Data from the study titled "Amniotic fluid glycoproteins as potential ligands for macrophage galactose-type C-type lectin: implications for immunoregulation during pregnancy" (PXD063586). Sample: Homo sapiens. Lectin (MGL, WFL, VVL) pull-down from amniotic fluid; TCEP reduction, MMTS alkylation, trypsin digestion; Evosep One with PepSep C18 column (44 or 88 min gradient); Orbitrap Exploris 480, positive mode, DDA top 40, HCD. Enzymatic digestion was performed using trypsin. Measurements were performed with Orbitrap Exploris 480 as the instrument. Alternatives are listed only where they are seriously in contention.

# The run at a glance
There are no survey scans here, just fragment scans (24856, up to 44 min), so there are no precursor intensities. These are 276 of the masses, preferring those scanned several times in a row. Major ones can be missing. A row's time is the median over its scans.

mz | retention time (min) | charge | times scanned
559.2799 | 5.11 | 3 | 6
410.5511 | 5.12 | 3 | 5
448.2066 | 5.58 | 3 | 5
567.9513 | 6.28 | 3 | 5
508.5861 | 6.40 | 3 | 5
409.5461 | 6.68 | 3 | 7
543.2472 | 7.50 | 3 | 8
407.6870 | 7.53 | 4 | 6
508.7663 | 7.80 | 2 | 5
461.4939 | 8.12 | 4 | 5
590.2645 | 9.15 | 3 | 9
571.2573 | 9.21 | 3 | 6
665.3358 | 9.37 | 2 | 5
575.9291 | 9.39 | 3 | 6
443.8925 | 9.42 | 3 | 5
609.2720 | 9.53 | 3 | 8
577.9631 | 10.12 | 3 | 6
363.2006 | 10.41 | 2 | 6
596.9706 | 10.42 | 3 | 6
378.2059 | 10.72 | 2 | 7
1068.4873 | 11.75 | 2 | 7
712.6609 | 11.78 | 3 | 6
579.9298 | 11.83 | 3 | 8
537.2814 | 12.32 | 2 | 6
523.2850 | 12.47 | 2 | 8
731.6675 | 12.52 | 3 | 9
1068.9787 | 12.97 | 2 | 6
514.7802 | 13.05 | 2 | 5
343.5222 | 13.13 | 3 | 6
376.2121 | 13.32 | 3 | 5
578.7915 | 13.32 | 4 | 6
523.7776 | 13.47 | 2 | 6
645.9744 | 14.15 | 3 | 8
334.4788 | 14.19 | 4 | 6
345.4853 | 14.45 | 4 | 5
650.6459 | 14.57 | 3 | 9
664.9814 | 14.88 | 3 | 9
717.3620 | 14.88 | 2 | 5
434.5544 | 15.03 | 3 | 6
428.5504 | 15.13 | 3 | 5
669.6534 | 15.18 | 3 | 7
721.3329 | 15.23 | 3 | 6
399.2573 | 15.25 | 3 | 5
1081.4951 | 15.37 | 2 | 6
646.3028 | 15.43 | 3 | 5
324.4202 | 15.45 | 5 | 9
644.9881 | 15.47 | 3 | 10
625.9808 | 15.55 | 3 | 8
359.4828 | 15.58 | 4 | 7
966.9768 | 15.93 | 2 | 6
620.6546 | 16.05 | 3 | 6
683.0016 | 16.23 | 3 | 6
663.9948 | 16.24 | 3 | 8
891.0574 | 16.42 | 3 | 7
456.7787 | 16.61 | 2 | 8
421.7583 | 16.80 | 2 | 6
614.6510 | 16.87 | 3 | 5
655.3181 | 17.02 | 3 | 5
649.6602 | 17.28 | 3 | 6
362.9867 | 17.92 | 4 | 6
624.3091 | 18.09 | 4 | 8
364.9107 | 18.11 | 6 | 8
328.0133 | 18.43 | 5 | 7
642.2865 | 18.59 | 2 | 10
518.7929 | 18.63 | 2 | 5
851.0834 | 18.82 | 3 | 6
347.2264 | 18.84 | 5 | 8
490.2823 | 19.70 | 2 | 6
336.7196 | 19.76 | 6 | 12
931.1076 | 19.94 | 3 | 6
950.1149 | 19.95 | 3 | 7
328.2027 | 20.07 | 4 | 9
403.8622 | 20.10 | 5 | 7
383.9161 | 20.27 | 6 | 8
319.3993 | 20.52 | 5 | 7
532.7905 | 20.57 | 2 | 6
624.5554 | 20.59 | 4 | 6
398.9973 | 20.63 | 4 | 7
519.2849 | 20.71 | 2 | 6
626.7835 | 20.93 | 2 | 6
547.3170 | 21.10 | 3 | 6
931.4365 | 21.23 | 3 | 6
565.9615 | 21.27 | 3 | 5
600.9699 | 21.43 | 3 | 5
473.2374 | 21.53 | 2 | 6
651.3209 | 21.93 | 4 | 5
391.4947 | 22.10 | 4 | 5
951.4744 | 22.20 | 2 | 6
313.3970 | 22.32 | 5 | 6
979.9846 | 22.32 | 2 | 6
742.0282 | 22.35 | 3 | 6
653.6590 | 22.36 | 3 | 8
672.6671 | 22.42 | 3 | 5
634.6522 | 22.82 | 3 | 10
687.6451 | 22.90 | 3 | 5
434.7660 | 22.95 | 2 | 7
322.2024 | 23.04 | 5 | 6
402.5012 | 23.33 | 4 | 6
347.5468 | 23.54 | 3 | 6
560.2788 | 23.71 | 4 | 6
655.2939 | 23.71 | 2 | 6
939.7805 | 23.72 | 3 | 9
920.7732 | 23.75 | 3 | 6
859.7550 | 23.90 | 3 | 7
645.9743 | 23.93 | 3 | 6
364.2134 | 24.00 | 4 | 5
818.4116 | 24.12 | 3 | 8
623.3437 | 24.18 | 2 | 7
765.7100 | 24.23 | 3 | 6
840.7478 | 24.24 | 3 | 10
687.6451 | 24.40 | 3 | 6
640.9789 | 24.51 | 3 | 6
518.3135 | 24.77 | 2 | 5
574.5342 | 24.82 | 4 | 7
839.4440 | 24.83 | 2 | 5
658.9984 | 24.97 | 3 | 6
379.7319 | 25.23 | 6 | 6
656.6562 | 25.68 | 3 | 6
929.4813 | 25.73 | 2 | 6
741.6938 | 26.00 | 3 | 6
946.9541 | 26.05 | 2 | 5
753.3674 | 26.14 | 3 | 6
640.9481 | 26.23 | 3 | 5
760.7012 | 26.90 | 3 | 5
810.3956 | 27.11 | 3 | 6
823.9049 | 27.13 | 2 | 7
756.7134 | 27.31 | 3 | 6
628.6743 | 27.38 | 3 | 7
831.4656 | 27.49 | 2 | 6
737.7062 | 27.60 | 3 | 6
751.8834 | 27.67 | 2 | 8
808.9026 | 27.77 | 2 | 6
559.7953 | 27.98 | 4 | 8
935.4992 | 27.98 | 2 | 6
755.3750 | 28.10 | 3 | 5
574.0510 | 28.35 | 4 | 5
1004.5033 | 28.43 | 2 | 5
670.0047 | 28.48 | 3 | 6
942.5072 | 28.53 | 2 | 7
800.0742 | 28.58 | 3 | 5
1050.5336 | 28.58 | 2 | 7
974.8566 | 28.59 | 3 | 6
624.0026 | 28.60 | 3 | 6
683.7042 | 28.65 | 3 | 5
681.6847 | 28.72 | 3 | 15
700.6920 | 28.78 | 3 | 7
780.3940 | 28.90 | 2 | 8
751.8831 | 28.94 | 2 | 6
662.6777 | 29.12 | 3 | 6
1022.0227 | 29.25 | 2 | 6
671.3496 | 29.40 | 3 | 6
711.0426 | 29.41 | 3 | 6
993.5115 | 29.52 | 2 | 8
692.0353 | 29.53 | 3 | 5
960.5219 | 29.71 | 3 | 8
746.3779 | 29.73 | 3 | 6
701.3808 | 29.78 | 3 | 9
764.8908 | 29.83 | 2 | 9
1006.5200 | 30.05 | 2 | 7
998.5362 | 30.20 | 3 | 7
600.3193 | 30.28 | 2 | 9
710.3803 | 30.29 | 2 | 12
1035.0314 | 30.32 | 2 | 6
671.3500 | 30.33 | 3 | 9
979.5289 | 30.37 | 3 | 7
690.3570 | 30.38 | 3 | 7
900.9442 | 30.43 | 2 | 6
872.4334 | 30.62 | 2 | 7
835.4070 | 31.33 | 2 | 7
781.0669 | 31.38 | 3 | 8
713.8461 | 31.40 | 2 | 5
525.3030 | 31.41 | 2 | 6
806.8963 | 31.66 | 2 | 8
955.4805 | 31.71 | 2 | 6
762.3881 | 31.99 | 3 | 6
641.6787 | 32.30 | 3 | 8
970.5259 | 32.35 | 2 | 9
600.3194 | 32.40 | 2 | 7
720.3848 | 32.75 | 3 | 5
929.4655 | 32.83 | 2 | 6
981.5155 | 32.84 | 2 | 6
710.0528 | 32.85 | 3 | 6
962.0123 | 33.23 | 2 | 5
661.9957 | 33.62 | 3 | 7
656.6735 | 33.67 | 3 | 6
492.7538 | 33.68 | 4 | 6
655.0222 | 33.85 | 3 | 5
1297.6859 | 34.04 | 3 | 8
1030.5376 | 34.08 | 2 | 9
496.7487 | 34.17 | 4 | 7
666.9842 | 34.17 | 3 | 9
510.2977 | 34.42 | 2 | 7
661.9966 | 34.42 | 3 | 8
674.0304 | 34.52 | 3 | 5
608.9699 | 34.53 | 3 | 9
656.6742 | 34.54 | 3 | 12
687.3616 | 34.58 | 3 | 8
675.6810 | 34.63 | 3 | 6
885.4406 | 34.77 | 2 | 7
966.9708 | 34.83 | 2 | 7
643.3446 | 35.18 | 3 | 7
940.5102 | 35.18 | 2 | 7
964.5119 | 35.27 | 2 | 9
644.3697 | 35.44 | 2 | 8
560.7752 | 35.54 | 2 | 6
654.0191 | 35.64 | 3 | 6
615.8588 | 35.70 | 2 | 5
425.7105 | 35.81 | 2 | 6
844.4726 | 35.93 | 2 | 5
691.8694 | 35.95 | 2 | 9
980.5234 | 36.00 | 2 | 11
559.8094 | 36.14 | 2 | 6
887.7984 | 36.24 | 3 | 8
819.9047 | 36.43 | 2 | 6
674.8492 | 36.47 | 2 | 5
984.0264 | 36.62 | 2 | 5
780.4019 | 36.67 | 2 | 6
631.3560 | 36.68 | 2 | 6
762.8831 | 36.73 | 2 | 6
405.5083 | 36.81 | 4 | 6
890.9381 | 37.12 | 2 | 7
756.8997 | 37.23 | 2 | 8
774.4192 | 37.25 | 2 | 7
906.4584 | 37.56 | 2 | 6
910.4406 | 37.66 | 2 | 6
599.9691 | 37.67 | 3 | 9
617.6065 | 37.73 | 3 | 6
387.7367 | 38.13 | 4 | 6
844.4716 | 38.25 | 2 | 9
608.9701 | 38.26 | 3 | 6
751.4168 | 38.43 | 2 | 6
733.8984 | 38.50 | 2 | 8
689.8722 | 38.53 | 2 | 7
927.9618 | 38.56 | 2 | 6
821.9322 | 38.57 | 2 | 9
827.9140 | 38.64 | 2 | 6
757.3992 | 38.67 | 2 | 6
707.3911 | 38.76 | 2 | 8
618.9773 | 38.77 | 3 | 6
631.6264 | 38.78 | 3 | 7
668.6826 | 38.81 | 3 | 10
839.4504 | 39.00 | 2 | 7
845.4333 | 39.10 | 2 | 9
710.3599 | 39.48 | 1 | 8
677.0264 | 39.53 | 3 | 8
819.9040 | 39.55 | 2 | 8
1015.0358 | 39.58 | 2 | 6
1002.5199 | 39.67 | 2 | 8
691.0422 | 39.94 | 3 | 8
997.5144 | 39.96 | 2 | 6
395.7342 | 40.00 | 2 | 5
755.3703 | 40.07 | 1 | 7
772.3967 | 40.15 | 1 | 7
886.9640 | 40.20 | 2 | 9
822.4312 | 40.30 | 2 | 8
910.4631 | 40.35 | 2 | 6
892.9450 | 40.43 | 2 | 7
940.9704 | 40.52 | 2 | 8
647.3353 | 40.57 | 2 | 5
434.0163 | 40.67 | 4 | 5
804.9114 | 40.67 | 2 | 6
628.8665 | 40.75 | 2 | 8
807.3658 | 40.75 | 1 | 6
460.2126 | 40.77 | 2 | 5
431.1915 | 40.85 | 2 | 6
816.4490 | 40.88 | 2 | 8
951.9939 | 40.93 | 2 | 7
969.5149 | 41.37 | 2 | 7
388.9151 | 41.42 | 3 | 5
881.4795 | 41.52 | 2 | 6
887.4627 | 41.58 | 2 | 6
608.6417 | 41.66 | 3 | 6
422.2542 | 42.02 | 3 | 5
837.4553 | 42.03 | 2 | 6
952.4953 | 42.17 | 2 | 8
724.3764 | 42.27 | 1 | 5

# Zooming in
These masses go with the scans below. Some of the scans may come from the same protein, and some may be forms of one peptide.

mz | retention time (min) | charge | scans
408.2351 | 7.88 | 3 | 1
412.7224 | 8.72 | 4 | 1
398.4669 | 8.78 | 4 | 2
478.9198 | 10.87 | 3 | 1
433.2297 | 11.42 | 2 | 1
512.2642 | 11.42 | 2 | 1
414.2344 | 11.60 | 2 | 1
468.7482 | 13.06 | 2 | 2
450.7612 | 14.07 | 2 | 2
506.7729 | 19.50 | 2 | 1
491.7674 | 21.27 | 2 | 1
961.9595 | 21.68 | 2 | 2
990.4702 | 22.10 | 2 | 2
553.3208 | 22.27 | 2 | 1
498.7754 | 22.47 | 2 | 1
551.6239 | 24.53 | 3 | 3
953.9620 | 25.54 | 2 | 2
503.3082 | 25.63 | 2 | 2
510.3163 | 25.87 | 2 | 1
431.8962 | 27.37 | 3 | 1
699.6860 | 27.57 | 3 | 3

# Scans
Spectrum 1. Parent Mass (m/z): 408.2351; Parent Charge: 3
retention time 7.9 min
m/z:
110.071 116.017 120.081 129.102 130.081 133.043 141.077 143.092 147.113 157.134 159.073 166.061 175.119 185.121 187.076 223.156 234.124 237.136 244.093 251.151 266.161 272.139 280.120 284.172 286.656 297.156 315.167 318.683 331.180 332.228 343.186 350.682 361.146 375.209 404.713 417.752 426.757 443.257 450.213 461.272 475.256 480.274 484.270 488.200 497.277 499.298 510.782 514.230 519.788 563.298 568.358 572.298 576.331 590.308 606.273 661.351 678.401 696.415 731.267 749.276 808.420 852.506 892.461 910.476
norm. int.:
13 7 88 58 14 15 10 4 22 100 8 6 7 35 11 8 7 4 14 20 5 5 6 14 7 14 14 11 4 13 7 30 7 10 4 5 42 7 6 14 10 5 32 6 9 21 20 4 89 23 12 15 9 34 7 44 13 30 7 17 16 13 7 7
Marked peaks: y1 at 147.113 | y2 at 284.172 | y4 at 568.358 | y5 at 696.415 | y7 at 852.506 | y7++ at 426.757 | y8++ at 484.270 | y9++ at 519.788 | y10++ at 576.331 | y1-H2O at 129.102 | y2-H2O at 266.161 | y9-H2O++ at 510.782 | a2 at 157.134 | int(ADG) at 244.093 | imm(H) at 110.071
Best candidate: ALADGVQK[Carbamidomethyl]VHK
Assignment confidence: likely

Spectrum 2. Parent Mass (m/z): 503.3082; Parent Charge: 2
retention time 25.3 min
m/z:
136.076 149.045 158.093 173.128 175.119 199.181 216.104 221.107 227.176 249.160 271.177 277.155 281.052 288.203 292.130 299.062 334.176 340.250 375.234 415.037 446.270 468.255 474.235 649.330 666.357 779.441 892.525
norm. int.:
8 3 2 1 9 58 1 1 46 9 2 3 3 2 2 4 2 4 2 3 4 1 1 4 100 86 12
Marked peaks: y1 at 175.119 | y2 at 288.203 | y3 at 375.234 | y4 at 446.270 | y6 at 666.357 | y7 at 779.441 | y8 at 892.525 | b2 at 227.176 | y1-NH3 at 158.093 | y2-NH3 at 271.177 | y6-NH3 at 649.330 | a2 at 199.181 | int(IY-CO) at 249.160 | int(IY) at 277.155 | int(YGA) at 292.130 | int(IYG) at 334.176 | imm(Y) at 136.076
Best candidate: LLIYGASIR
Assignment confidence: near certain

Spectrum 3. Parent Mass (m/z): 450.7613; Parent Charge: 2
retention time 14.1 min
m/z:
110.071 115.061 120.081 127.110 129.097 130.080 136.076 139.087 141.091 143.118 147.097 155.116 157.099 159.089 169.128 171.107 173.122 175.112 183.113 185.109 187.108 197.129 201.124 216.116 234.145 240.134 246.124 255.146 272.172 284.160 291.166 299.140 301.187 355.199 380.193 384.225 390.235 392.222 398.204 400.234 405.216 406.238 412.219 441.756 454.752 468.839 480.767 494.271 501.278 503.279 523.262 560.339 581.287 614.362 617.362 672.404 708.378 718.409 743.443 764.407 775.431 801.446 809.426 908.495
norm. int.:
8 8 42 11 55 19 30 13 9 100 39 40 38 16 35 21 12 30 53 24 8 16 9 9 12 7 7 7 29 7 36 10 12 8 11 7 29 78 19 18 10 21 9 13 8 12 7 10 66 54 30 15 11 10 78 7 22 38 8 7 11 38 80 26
Marked peaks: y2 at 234.145 | y3 at 291.166 | y4 at 390.235 | y6 at 560.339 | y7 at 617.362 | y8 at 718.409 | y9 at 775.431 | b2 at 183.113 | b3 at 284.160 | b5 at 398.204 | b5-H2O at 380.193 | a2 at 155.116 | parent-H2O++ at 441.756
Best candidate: [Delta:H(2)C(2)]-VGTGGIVGSK
Assignment confidence: likely

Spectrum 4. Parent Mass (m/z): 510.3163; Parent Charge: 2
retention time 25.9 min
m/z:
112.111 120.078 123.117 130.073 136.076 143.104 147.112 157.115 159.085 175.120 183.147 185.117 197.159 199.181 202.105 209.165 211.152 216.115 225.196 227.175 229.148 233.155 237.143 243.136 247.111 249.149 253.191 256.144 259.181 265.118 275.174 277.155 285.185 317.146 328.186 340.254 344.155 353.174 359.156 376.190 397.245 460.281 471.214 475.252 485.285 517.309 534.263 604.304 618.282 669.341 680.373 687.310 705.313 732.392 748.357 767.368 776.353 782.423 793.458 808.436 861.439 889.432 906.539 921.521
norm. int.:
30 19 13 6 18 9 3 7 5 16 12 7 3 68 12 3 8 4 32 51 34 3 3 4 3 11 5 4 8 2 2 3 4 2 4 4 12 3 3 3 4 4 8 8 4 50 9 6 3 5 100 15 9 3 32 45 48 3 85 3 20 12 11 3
Marked peaks: no assignments
Best candidate: no confident match

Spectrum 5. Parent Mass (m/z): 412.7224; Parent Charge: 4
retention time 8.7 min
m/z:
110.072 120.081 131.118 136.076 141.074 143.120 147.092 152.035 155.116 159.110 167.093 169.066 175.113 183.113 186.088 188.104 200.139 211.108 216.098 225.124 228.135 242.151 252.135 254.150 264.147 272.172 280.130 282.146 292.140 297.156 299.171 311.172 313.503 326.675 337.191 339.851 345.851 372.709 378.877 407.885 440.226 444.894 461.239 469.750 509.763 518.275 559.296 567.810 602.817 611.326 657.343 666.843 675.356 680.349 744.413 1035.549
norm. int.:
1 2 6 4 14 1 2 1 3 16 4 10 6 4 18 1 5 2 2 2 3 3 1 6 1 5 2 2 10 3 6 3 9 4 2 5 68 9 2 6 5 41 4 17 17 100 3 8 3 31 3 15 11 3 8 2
Marked peaks: y2 at 272.172 | y6++ at 337.191 | y7 at 744.413 | y7++ at 372.709 | y8++ at 469.750 | y8+++ at 313.503 | y9 at 1035.549 | y9++ at 518.275 | y9+++ at 345.851 | y10++ at 567.810 | y10+++ at 378.877 | y11++ at 611.326 | y11+++ at 407.885 | y12++ at 675.356 | b2 at 186.088 | b3 at 299.171 | y8-NH3++ at 461.239 | y9-NH3++ at 509.763 | y10-NH3++ at 559.296 | y11-NH3++ at 602.817 | y12-NH3++ at 666.843 | b3-NH3 at 282.146 | int(QS-CO) at 188.104 | int(NL-CO) at 200.139 | int(QS) at 216.098 | int(NL) at 228.135 | int(LQ) at 242.151 | int(PH[Carbamidomethyl]-CO) at 264.147 | int(PH[Carbamidomethyl]) at 292.140 | imm(H) at 110.072
Best candidate: ANLQSVPH[Carbamidomethyl]ASASRPR
Assignment confidence: very likely

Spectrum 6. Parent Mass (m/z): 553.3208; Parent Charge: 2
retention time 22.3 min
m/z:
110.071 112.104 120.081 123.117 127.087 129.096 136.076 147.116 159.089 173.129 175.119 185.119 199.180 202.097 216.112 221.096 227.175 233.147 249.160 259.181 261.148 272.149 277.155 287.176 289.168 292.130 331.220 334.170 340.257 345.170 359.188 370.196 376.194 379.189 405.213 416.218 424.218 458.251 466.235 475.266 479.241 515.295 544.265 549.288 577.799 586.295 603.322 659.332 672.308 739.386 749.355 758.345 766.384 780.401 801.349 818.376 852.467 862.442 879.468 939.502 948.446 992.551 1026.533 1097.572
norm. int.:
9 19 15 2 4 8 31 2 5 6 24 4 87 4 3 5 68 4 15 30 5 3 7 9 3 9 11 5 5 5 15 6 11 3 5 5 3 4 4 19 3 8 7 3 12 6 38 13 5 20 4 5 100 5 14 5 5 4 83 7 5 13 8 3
Marked peaks: y1 at 175.119 | y5 at 603.322 | y6 at 766.384 | y7 at 879.468 | y8 at 992.551 | b2 at 227.175 | b3 at 340.257 | y5-NH3 at 586.295 | y6-NH3 at 749.355 | y7-NH3 at 862.442 | a2 at 199.180 | int(IY-CO) at 249.160 | int(IY) at 277.155 | imm(Y) at 136.076
Best candidate: LLIYNVNTR
Assignment confidence: very likely

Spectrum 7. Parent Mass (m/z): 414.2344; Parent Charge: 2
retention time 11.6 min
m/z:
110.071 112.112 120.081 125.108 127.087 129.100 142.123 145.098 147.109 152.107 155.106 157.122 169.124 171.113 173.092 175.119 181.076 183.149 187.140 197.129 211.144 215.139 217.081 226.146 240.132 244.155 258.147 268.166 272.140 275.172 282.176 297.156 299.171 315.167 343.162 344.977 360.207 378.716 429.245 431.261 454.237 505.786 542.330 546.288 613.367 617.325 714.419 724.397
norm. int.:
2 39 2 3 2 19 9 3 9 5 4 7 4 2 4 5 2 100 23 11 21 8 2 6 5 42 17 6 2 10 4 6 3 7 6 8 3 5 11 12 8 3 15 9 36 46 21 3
Marked peaks: y2 at 275.172 | y4 at 431.261 | y5 at 546.288 | y6 at 617.325 | b2 at 211.144 | y2-NH3 at 258.147 | a2 at 183.149 | int(ADGV) at 343.162
Best candidate: [Delta:H(2)C(2)]-ALADGVQK
Assignment confidence: likely

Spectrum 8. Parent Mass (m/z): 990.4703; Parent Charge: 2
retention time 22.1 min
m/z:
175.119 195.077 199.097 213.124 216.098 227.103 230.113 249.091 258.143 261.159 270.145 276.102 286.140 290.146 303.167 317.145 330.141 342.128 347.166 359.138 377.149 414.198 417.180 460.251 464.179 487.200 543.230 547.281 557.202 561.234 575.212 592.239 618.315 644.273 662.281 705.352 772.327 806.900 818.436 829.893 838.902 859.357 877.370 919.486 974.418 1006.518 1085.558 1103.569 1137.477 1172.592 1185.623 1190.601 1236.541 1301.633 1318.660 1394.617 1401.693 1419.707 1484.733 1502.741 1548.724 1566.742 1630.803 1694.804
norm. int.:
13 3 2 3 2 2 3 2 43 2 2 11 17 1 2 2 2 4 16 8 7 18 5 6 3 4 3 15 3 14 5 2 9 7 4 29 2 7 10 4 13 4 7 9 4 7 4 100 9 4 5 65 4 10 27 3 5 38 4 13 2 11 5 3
Marked peaks: y1 at 175.119 | y2 at 290.146 | y3 at 347.166 | y4 at 460.251 | y5 at 547.281 | y6 at 618.315 | y7 at 705.352 | y8 at 818.436 | y12 at 1190.601 | y13 at 1318.660 | y14 at 1419.707 | y15 at 1566.742 | y16 at 1694.804 | b2 at 286.140 | b3 at 414.198 | b4 at 561.234 | b5 at 662.281 | y3-NH3 at 330.141 | y12-H2O at 1172.592 | y13-NH3 at 1301.633 | y14-H2O at 1401.693 | y15-CH4SO at 1502.741 | y15-H2O at 1548.724 | y16-CH4SO at 1630.803 | y16-H2O++ at 838.902 | b5-H2O at 644.273 | b6-H2O at 772.327 | a2 at 258.143 | int(TQ) at 230.113 | int(M[Oxidation]T) at 249.091 | int(QM[Oxidation]) at 276.102 | int(QM[Oxidation]T-H2O) at 359.138 | int(QM[Oxidation]T) at 377.149
Best candidate: [Carbamidomethyl]-DIQM[Oxidation]TQTPSSLSASLGDR
Assignment confidence: toss-up
Next best: D[Carbamidomethyl]IQM[Oxidation]TQTPSSLSASLGDR (long shot)
The doubt is over which residue is modified.

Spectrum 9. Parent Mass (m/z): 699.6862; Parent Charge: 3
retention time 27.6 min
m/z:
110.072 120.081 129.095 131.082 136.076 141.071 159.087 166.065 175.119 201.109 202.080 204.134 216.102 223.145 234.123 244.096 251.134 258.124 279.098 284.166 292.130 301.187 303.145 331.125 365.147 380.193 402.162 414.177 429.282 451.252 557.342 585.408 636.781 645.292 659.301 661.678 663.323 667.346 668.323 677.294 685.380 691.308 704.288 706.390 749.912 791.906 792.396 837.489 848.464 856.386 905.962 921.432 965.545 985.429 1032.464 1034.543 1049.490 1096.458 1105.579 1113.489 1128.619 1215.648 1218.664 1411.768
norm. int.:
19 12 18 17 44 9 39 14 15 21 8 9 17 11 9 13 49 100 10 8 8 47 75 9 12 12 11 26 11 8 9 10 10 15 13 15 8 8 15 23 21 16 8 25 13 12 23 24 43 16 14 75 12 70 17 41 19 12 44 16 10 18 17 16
Marked peaks: y2 at 204.134 | y3 at 301.187 | y4 at 429.282 | y5 at 557.342 | y9 at 1105.579 | y10 at 1218.664 | y13++ at 791.906 | y15++ at 905.962 | b4 at 402.162 | a2 at 131.082 | imm(F) at 120.081 | imm(Y) at 136.076
Best candidate: ASQDINSYLSWFQQKPGK
Assignment confidence: near certain

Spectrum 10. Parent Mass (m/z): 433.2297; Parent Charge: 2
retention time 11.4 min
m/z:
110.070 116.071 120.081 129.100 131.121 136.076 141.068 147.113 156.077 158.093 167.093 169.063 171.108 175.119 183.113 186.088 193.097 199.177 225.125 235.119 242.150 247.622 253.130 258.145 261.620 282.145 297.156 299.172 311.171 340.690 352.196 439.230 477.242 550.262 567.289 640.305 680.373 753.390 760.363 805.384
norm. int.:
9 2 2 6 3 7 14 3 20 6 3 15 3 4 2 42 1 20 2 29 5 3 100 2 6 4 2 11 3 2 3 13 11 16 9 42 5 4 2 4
Against scan 5, the neutral mass is about 782.42 Da lighter. Recurring here: scan 5's b2 and b3. Shifted by that mass: scan 5's y9 to 253.130 (y2 here).
Marked peaks: y1 at 156.077 | y2 at 253.130 | y3 at 352.196 | y4 at 439.230 | y5 at 567.289 | y6 at 680.373 | y6++ at 340.690 | b2 at 186.088 | b3 at 299.172 | y2-H2O at 235.119 | y5-NH3 at 550.262 | b2-NH3 at 169.063 | b3-NH3 at 282.145 | a2 at 158.093 | int(LQ) at 242.150 | imm(H) at 110.070
Best candidate: ANLQSVPH
Assignment confidence: near certain

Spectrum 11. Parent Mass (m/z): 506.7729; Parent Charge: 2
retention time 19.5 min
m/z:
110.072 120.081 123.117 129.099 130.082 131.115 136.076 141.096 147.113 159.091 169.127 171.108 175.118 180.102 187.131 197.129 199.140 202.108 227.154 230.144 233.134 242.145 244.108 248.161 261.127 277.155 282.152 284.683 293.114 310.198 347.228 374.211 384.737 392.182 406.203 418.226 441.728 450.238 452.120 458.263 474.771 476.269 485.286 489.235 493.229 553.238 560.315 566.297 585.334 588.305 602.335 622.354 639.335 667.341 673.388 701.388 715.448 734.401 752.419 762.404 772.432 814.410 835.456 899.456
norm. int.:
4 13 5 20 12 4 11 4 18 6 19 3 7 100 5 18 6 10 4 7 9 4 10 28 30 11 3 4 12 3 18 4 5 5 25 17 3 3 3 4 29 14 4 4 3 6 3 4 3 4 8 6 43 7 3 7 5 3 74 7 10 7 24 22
Marked peaks: no assignments
Best candidate: none found

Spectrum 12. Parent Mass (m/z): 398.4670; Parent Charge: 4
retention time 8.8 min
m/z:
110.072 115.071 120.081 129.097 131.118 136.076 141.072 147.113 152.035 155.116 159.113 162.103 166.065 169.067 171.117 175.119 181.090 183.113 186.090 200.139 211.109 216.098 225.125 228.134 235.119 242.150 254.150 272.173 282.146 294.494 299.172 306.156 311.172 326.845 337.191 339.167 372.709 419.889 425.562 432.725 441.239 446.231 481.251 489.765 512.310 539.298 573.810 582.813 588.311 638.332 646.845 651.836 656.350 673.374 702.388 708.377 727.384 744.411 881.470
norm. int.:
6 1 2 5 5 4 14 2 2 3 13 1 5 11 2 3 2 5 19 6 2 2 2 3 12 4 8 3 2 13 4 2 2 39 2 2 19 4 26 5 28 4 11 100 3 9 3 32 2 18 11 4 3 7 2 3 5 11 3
Relative to scan 5, this peptide measures about 57.02 Da lighter. Recurring here: scan 5's b2, b3, y2, y6++, y7 and y7++. Shifted by that mass, divided by the ion's charge: scan 5's y8++ to 441.239, y8+++ to 294.494, y9++ to 489.765, y9+++ to 326.845, y10++ to 539.298.
Marked peaks: y1 at 175.119 | y2 at 272.173 | y6 at 673.374 | y6++ at 337.191 | y7 at 744.411 | y7++ at 372.709 | y8 at 881.470 | y8++ at 441.239 | y8+++ at 294.494 | y9++ at 489.765 | y9+++ at 326.845 | y10++ at 539.298 | y11++ at 582.813 | y12++ at 646.845 | b2 at 186.090 | b3 at 299.172 | y6-NH3 at 656.350 | y7-NH3 at 727.384 | y8-NH3++ at 432.725 | y9-NH3++ at 481.251 | y11-H2O++ at 573.810 | y12-NH3++ at 638.332 | b3-NH3 at 282.146 | b13-NH3++ at 651.836 | int(NL-CO) at 200.139 | int(QS) at 216.098 | int(NL) at 228.134 | int(PH) at 235.119 | int(LQ) at 242.150 | int(PHA) at 306.156 | imm(H) at 110.072
Best candidate: ANLQSVPHASASRPR
Assignment confidence: near certain

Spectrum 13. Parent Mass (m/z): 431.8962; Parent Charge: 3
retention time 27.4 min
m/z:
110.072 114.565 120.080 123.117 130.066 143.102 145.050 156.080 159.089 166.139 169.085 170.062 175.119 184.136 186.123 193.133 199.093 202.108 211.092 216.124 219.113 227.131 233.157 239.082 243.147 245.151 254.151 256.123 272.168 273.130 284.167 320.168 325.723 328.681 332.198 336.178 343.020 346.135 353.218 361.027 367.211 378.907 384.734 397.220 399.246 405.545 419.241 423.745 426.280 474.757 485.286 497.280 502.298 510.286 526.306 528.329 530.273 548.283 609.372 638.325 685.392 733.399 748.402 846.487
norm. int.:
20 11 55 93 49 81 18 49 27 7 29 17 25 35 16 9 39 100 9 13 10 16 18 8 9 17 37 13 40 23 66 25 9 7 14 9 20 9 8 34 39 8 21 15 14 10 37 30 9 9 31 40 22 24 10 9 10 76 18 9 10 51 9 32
Marked peaks: y1 at 175.119 | y3 at 419.241 | y4 at 548.283 | y5 at 733.399 | y6 at 846.487 | y6++ at 423.745 | y7++ at 497.280 | y4-H2O at 530.273 | imm(F) at 120.080 | imm(W) at 159.089
Best candidate: NWFLK[Carbamidomethyl]EFPR
Assignment confidence: very likely

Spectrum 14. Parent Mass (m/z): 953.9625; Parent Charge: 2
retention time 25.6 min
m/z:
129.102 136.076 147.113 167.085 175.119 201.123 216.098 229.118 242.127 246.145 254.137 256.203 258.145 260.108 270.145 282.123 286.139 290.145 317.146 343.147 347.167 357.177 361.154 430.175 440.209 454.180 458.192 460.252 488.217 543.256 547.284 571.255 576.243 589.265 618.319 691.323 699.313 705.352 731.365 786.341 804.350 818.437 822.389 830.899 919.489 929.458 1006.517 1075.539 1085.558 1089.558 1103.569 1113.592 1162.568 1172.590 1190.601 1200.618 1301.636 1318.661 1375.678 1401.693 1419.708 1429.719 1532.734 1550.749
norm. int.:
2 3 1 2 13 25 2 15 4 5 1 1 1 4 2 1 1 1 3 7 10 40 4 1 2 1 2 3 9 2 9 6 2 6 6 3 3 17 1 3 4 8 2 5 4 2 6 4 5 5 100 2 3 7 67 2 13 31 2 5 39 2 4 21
Marked peaks: y1 at 175.119 | y2 at 290.145 | y3 at 347.167 | y4 at 460.252 | y5 at 547.284 | y6 at 618.319 | y7 at 705.352 | y8 at 818.437 | y11 at 1089.558 | y12 at 1190.601 | y13 at 1318.661 | y14 at 1419.708 | y15 at 1550.749 | b2 at 229.118 | b3 at 357.177 | b4 at 488.217 | b5 at 589.265 | y12-H2O at 1172.590 | y13-NH3 at 1301.636 | y14-H2O at 1401.693 | y15-H2O at 1532.734 | y16-H2O++ at 830.899 | b5-H2O at 571.255 | b6-H2O at 699.313 | a2 at 201.123 | int(SLG) at 258.145 | int(QM) at 260.108 | int(TPS) at 286.139 | int(QMT) at 361.154
Best candidate: DIQMTQTPSSLSASLGDR
Assignment confidence: near certain

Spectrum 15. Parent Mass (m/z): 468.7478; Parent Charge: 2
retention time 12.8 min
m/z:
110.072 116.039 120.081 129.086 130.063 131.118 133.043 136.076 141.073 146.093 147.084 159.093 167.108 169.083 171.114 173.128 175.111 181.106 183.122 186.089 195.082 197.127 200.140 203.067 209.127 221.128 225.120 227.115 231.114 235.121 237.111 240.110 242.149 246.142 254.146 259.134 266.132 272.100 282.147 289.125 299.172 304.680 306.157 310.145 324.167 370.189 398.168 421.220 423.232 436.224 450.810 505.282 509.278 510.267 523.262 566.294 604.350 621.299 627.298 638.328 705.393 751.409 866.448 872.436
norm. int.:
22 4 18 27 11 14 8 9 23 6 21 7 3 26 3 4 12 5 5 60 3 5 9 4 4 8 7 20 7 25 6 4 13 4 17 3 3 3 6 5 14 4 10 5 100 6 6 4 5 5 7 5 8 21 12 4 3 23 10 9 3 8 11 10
Against scan 10, this peptide measures about 71.04 Da heavier. Shared peaks include that scan's b2 and b3. Moved by the same mass: that scan's y1 to 227.115 (y2 here), y2 to 324.167 (y3 here), y3 to 423.232 (y4 here), y4 to 510.267 (y5 here), y5 to 638.328 (y6 here).
Marked peaks: y2 at 227.115 | y3 at 324.167 | y4 at 423.232 | y5 at 510.267 | y6 at 638.328 | y7 at 751.409 | b2 at 186.089 | b3 at 299.172 | y3-H2O at 306.157 | y6-NH3 at 621.299 | b3-NH3 at 282.147 | int(SVPH) at 421.220 | imm(H) at 110.072
Best candidate: ANLQSVPHA
Assignment confidence: near certain

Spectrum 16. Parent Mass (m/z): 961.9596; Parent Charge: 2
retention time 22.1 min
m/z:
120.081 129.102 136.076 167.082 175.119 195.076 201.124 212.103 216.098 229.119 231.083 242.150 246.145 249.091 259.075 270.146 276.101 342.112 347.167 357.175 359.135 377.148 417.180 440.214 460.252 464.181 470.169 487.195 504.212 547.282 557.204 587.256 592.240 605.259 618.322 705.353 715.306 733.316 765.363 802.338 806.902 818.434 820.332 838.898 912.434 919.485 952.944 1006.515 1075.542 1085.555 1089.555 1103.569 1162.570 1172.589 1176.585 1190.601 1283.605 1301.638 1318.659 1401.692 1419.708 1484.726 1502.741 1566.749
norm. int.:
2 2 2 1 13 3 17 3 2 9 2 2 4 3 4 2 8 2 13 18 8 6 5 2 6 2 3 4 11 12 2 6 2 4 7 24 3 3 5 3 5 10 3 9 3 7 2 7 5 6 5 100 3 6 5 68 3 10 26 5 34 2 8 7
Against scan 14, the neutral mass is about 15.99 Da heavier. The peaks in common include that scan's y5, y6, y7, y8, y11, y12, y13 and y14. Shifted by that mass: scan 14's b4 to 504.212, b5 to 605.259, y15 to 1566.749.
Marked peaks: y1 at 175.119 | y3 at 347.167 | y4 at 460.252 | y5 at 547.282 | y6 at 618.322 | y7 at 705.353 | y8 at 818.434 | y11 at 1089.555 | y12 at 1190.601 | y13 at 1318.659 | y14 at 1419.708 | y15 at 1566.749 | b2 at 229.119 | b3 at 357.175 | b4 at 504.212 | b5 at 605.259 | b6 at 733.316 | y12-H2O at 1172.589 | y13-NH3 at 1301.638 | y14-H2O at 1401.692 | y15-CH4SO at 1502.741 | y16-H2O++ at 838.898 | b4-CH4SO at 440.214 | b6-H2O at 715.306 | a2 at 201.124 | int(IQ) at 242.150 | int(M[Oxidation]T) at 249.091 | int(QM[Oxidation]) at 276.101 | int(QM[Oxidation]T-H2O) at 359.135 | int(QM[Oxidation]T) at 377.148
Best candidate: DIQM[Oxidation]TQTPSSLSASLGDR
Assignment confidence: near certain

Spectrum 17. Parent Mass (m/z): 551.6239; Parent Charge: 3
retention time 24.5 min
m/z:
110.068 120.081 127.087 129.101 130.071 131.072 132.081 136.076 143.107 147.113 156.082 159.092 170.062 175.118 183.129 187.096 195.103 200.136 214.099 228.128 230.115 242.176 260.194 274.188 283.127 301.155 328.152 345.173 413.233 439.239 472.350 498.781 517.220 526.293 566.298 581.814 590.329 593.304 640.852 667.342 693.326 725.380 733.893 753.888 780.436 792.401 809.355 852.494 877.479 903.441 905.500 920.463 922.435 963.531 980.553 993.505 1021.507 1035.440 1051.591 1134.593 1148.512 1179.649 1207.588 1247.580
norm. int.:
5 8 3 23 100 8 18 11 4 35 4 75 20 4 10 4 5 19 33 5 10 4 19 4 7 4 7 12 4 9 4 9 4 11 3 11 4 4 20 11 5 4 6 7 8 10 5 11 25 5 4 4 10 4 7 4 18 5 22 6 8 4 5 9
Marked peaks: y1 at 147.113 | y2 at 260.194 | y4 at 472.350 | y7 at 852.494 | y8 at 980.553 | y9 at 1051.591 | y10 at 1179.649 | y10++ at 590.329 | y11++ at 640.852 | y12++ at 733.893 | y1-H2O at 129.101 | y8-NH3 at 963.531 | y10-NH3++ at 581.814 | y12-NH3++ at 725.380 | a2 at 345.173 | imm(W) at 159.092
Best candidate: WWTQAQAH[Carbamidomethyl]DLVIK
Assignment confidence: toss-up
Next best: WWTQAQAHD[Carbamidomethyl]LVIK (long shot)
The doubt is over which residue is modified.

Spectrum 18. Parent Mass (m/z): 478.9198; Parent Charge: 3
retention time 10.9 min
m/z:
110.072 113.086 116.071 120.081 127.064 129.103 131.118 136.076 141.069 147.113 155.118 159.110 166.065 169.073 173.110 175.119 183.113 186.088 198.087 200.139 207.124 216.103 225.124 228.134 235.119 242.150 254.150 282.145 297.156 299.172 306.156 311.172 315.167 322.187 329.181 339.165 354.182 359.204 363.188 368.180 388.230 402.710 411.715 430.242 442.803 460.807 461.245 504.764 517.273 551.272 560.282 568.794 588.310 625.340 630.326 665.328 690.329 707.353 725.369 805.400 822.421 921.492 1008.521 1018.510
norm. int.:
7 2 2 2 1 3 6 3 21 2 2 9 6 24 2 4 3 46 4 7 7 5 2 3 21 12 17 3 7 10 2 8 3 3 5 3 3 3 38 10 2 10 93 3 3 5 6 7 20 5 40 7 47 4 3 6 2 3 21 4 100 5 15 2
Compared with scan 12, this peptide measures about 156.10 Da lighter. Recurring here: that scan's b2 and b3. Moved by the same mass, divided by the ion's charge: scan 12's y2 to 116.071 (y1 here), y6 to 517.273 (y5 here), y7 to 588.310 (y6 here), y8 to 725.369 (y7 here), y8++ to 363.188 (y7++ here).
Marked peaks: y1 at 116.071 | y3 at 359.204 | y4 at 430.242 | y5 at 517.273 | y6 at 588.310 | y7 at 725.369 | y7++ at 363.188 | y8 at 822.421 | y8++ at 411.715 | y9 at 921.492 | y9++ at 461.245 | y10 at 1008.521 | y10++ at 504.764 | y11++ at 568.794 | y12++ at 625.340 | b2 at 186.088 | b3 at 299.172 | y7-H2O at 707.353 | y7-H2O++ at 354.182 | y8-NH3 at 805.400 | y8-H2O++ at 402.710 | y11-NH3++ at 560.282 | b3-NH3 at 282.145 | int(NL-CO) at 200.139 | int(PH-CO) at 207.124 | int(NL) at 228.134 | int(PH) at 235.119 | int(LQ) at 242.150 | int(QSV-H2O) at 297.156 | int(PHA) at 306.156 | int(LQS-H2O) at 311.172 | int(QSV) at 315.167 | int(LQS) at 329.181 | imm(H) at 110.072
Best candidate: ANLQSVPHASASRP
Assignment confidence: near certain

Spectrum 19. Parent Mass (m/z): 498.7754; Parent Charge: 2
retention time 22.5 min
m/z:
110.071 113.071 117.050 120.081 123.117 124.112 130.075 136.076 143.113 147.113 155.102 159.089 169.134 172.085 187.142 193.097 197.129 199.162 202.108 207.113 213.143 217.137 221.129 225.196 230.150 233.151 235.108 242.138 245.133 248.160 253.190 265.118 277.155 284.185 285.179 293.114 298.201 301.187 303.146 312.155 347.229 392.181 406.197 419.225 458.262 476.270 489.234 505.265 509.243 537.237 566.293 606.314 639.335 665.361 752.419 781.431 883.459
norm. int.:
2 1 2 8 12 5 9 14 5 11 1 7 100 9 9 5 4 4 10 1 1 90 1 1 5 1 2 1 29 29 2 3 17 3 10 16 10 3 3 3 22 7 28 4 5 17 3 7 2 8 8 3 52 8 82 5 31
Marked peaks: no assignments
Best candidate: not identified

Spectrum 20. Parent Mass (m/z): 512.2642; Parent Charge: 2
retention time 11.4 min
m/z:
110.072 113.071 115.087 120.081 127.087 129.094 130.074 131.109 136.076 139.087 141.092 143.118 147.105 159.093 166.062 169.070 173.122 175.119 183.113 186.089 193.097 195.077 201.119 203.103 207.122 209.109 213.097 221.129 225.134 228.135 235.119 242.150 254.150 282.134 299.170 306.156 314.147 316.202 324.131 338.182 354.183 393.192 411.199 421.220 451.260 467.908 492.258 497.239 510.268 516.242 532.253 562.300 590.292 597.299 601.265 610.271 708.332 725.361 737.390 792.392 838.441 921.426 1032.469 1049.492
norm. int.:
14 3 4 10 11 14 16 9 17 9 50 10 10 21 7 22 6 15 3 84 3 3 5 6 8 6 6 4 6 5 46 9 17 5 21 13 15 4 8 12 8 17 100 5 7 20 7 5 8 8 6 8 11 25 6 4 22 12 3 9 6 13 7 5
Compared with scan 15, this peptide measures about 87.03 Da heavier. Shared peaks include that scan's b2 and b3. Moved by the same mass: scan 15's y2 to 314.147 (y3 here), y3 to 411.199 (y4 here), y4 to 510.268 (y5 here), y5 to 597.299 (y6 here), y6 to 725.361 (y7 here).
Marked peaks: y3 at 314.147 | y4 at 411.199 | y5 at 510.268 | y6 at 597.299 | y7 at 725.361 | y8 at 838.441 | b2 at 186.089 | b3 at 299.170 | y4-H2O at 393.192 | y5-H2O at 492.258 | y7-NH3 at 708.332 | b5-NH3 at 497.239 | int(PHA) at 306.156 | int(SVPH) at 421.220 | imm(H) at 110.072
Best candidate: ANLQSVPHAS
Assignment confidence: near certain

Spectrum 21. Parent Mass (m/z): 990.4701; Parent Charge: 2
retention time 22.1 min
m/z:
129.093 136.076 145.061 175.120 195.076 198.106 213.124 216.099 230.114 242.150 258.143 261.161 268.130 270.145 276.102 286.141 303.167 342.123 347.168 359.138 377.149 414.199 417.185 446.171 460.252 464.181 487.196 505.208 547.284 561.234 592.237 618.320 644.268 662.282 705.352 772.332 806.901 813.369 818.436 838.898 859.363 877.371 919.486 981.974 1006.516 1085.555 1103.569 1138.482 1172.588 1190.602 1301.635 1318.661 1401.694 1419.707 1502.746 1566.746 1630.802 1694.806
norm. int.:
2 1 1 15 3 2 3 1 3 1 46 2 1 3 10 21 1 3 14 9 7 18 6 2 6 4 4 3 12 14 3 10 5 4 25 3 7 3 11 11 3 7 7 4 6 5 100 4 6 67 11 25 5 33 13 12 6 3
Relative to scan 16, this peptide measures about 57.02 Da heavier. Shared peaks include that scan's y5, y6, y7, y8, y12, y13, y14 and y15. Moved by the same mass: that scan's b2 to 286.141, b3 to 414.199, b4 to 561.234, b5 to 662.282.
Marked peaks: y1 at 175.120 | y3 at 347.168 | y4 at 460.252 | y5 at 547.284 | y6 at 618.320 | y7 at 705.352 | y8 at 818.436 | y12 at 1190.602 | y13 at 1318.661 | y14 at 1419.707 | y15 at 1566.746 | y16 at 1694.806 | b2 at 286.141 | b3 at 414.199 | b4 at 561.234 | b5 at 662.282 | y12-H2O at 1172.588 | y13-NH3 at 1301.635 | y14-H2O at 1401.694 | y15-CH4SO at 1502.746 | y16-CH4SO at 1630.802 | y16-H2O++ at 838.898 | b2-H2O at 268.130 | b5-H2O at 644.268 | b6-H2O at 772.332 | a1 at 145.061 | a2 at 258.143 | int(TQ) at 230.114 | int(IQ) at 242.150 | int(QM[Oxidation]) at 276.102 | int(QM[Oxidation]T-H2O) at 359.138 | int(QM[Oxidation]T) at 377.149 | int(QM[Oxidation]TQ) at 505.208
Best candidate: [Carbamidomethyl]-DIQM[Oxidation]TQTPSSLSASLGDR
Assignment confidence: likely
Next best: D[Carbamidomethyl]IQM[Oxidation]TQTPSSLSASLGDR (long shot)
The doubt is over which residue is modified.

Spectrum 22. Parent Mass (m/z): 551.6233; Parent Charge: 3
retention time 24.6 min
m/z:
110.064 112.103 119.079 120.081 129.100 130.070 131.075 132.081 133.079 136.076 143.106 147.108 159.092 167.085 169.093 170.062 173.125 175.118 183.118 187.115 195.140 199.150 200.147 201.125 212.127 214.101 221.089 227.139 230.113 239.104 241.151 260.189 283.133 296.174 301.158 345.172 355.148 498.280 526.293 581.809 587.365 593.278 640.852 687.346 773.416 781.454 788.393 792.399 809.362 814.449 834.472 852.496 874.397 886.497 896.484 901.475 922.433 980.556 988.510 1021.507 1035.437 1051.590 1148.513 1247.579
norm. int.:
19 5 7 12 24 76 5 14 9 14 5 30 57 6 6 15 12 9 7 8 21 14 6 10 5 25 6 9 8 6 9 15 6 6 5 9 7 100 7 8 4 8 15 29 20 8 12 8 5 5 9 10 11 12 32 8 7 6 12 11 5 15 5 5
Marked peaks: y5 at 587.365 | y6 at 781.454 | y7 at 852.496 | y8 at 980.556 | y9 at 1051.590 | y9++ at 526.293 | y11++ at 640.852 | y7-H2O at 834.472 | y10-NH3++ at 581.809 | a2 at 345.172 | imm(W) at 159.092
Best candidate: WWTQAQAH[Carbamidomethyl]DLVIK
Assignment confidence: likely

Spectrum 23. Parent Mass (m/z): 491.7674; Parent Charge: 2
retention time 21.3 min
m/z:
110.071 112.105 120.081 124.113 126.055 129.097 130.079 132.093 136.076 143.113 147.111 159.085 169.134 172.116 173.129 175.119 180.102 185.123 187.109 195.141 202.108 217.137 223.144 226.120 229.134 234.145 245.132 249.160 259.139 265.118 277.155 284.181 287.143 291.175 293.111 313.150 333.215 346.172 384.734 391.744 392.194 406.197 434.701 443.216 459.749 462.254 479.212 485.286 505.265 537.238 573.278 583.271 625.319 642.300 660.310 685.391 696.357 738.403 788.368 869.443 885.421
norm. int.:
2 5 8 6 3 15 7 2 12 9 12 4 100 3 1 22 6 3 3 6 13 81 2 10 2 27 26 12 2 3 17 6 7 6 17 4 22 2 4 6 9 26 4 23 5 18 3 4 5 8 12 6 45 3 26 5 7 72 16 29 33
Marked peaks: y1 at 147.111 | y2 at 234.145 | y3 at 333.215 | y4 at 462.254 | y5 at 625.319 | y6 at 738.403 | y7 at 869.443 | b2 at 245.132 | a2 at 217.137 | int(VS) at 187.109 | int(IY-CO) at 249.160 | int(YE-CO) at 265.118 | int(IY) at 277.155 | int(YE) at 293.111 | int(IYE) at 406.197 | int(YEVS) at 479.212 | int(IYEV) at 505.265 | int(MIYE) at 537.238 | imm(Y) at 136.076
Best candidate: LMIYEVSK
Assignment confidence: near certain

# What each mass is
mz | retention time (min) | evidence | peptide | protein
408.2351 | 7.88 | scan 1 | ALADGVQK[Carbamidomethyl]VHK (uncertain) | APOL1, if the peptide is right
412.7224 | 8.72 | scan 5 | ANLQSVPH[Carbamidomethyl]ASASRPR | APOL1
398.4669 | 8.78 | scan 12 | ANLQSVPHASASRPR | APOL1
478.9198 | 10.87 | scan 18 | ANLQSVPHASASRP | APOL1
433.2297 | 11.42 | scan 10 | ANLQSVPH | APOL1
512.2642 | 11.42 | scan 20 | ANLQSVPHAS | APOL1
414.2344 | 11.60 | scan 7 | [Delta:H(2)C(2)]-ALADGVQK (uncertain) | APOL1, if the peptide is right
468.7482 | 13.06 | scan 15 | ANLQSVPHA | APOL1
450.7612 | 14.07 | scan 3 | [Delta:H(2)C(2)]-VGTGGIVGSK (uncertain) | IGLV9-49, if the peptide is right
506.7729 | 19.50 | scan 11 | no label | -
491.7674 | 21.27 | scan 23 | LMIYEVSK | IGLV2-8
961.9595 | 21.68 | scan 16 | DIQM[Oxidation]TQTPSSLSASLGDR | -
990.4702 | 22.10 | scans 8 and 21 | [Carbamidomethyl]-DIQM[Oxidation]TQTPSSLSASLGDR (uncertain) | -
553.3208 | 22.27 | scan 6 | LLIYNVNTR | -
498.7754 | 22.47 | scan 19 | no label | -
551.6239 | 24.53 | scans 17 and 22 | WWTQAQAH[Carbamidomethyl]DLVIK (uncertain) | APOL1, if the peptide is right
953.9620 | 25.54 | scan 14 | DIQMTQTPSSLSASLGDR | -
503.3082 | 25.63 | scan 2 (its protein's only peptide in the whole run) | LLIYGASIR | IGKV3D-15 (rests on one peptide)
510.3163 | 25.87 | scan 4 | no label | -
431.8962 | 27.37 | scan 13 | NWFLK[Carbamidomethyl]EFPR | APOL1
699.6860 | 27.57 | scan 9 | ASQDINSYLSWFQQKPGK | -

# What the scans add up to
- Scans 5, 10, 12, 13, 15, 18 and 20: 6 peptides of Apolipoprotein L1 (APOL1, O14791). These scans cover residues 138-146 and 291-305 of its 398 residues. Scans 1, 7, 17 and 22 may belong here too.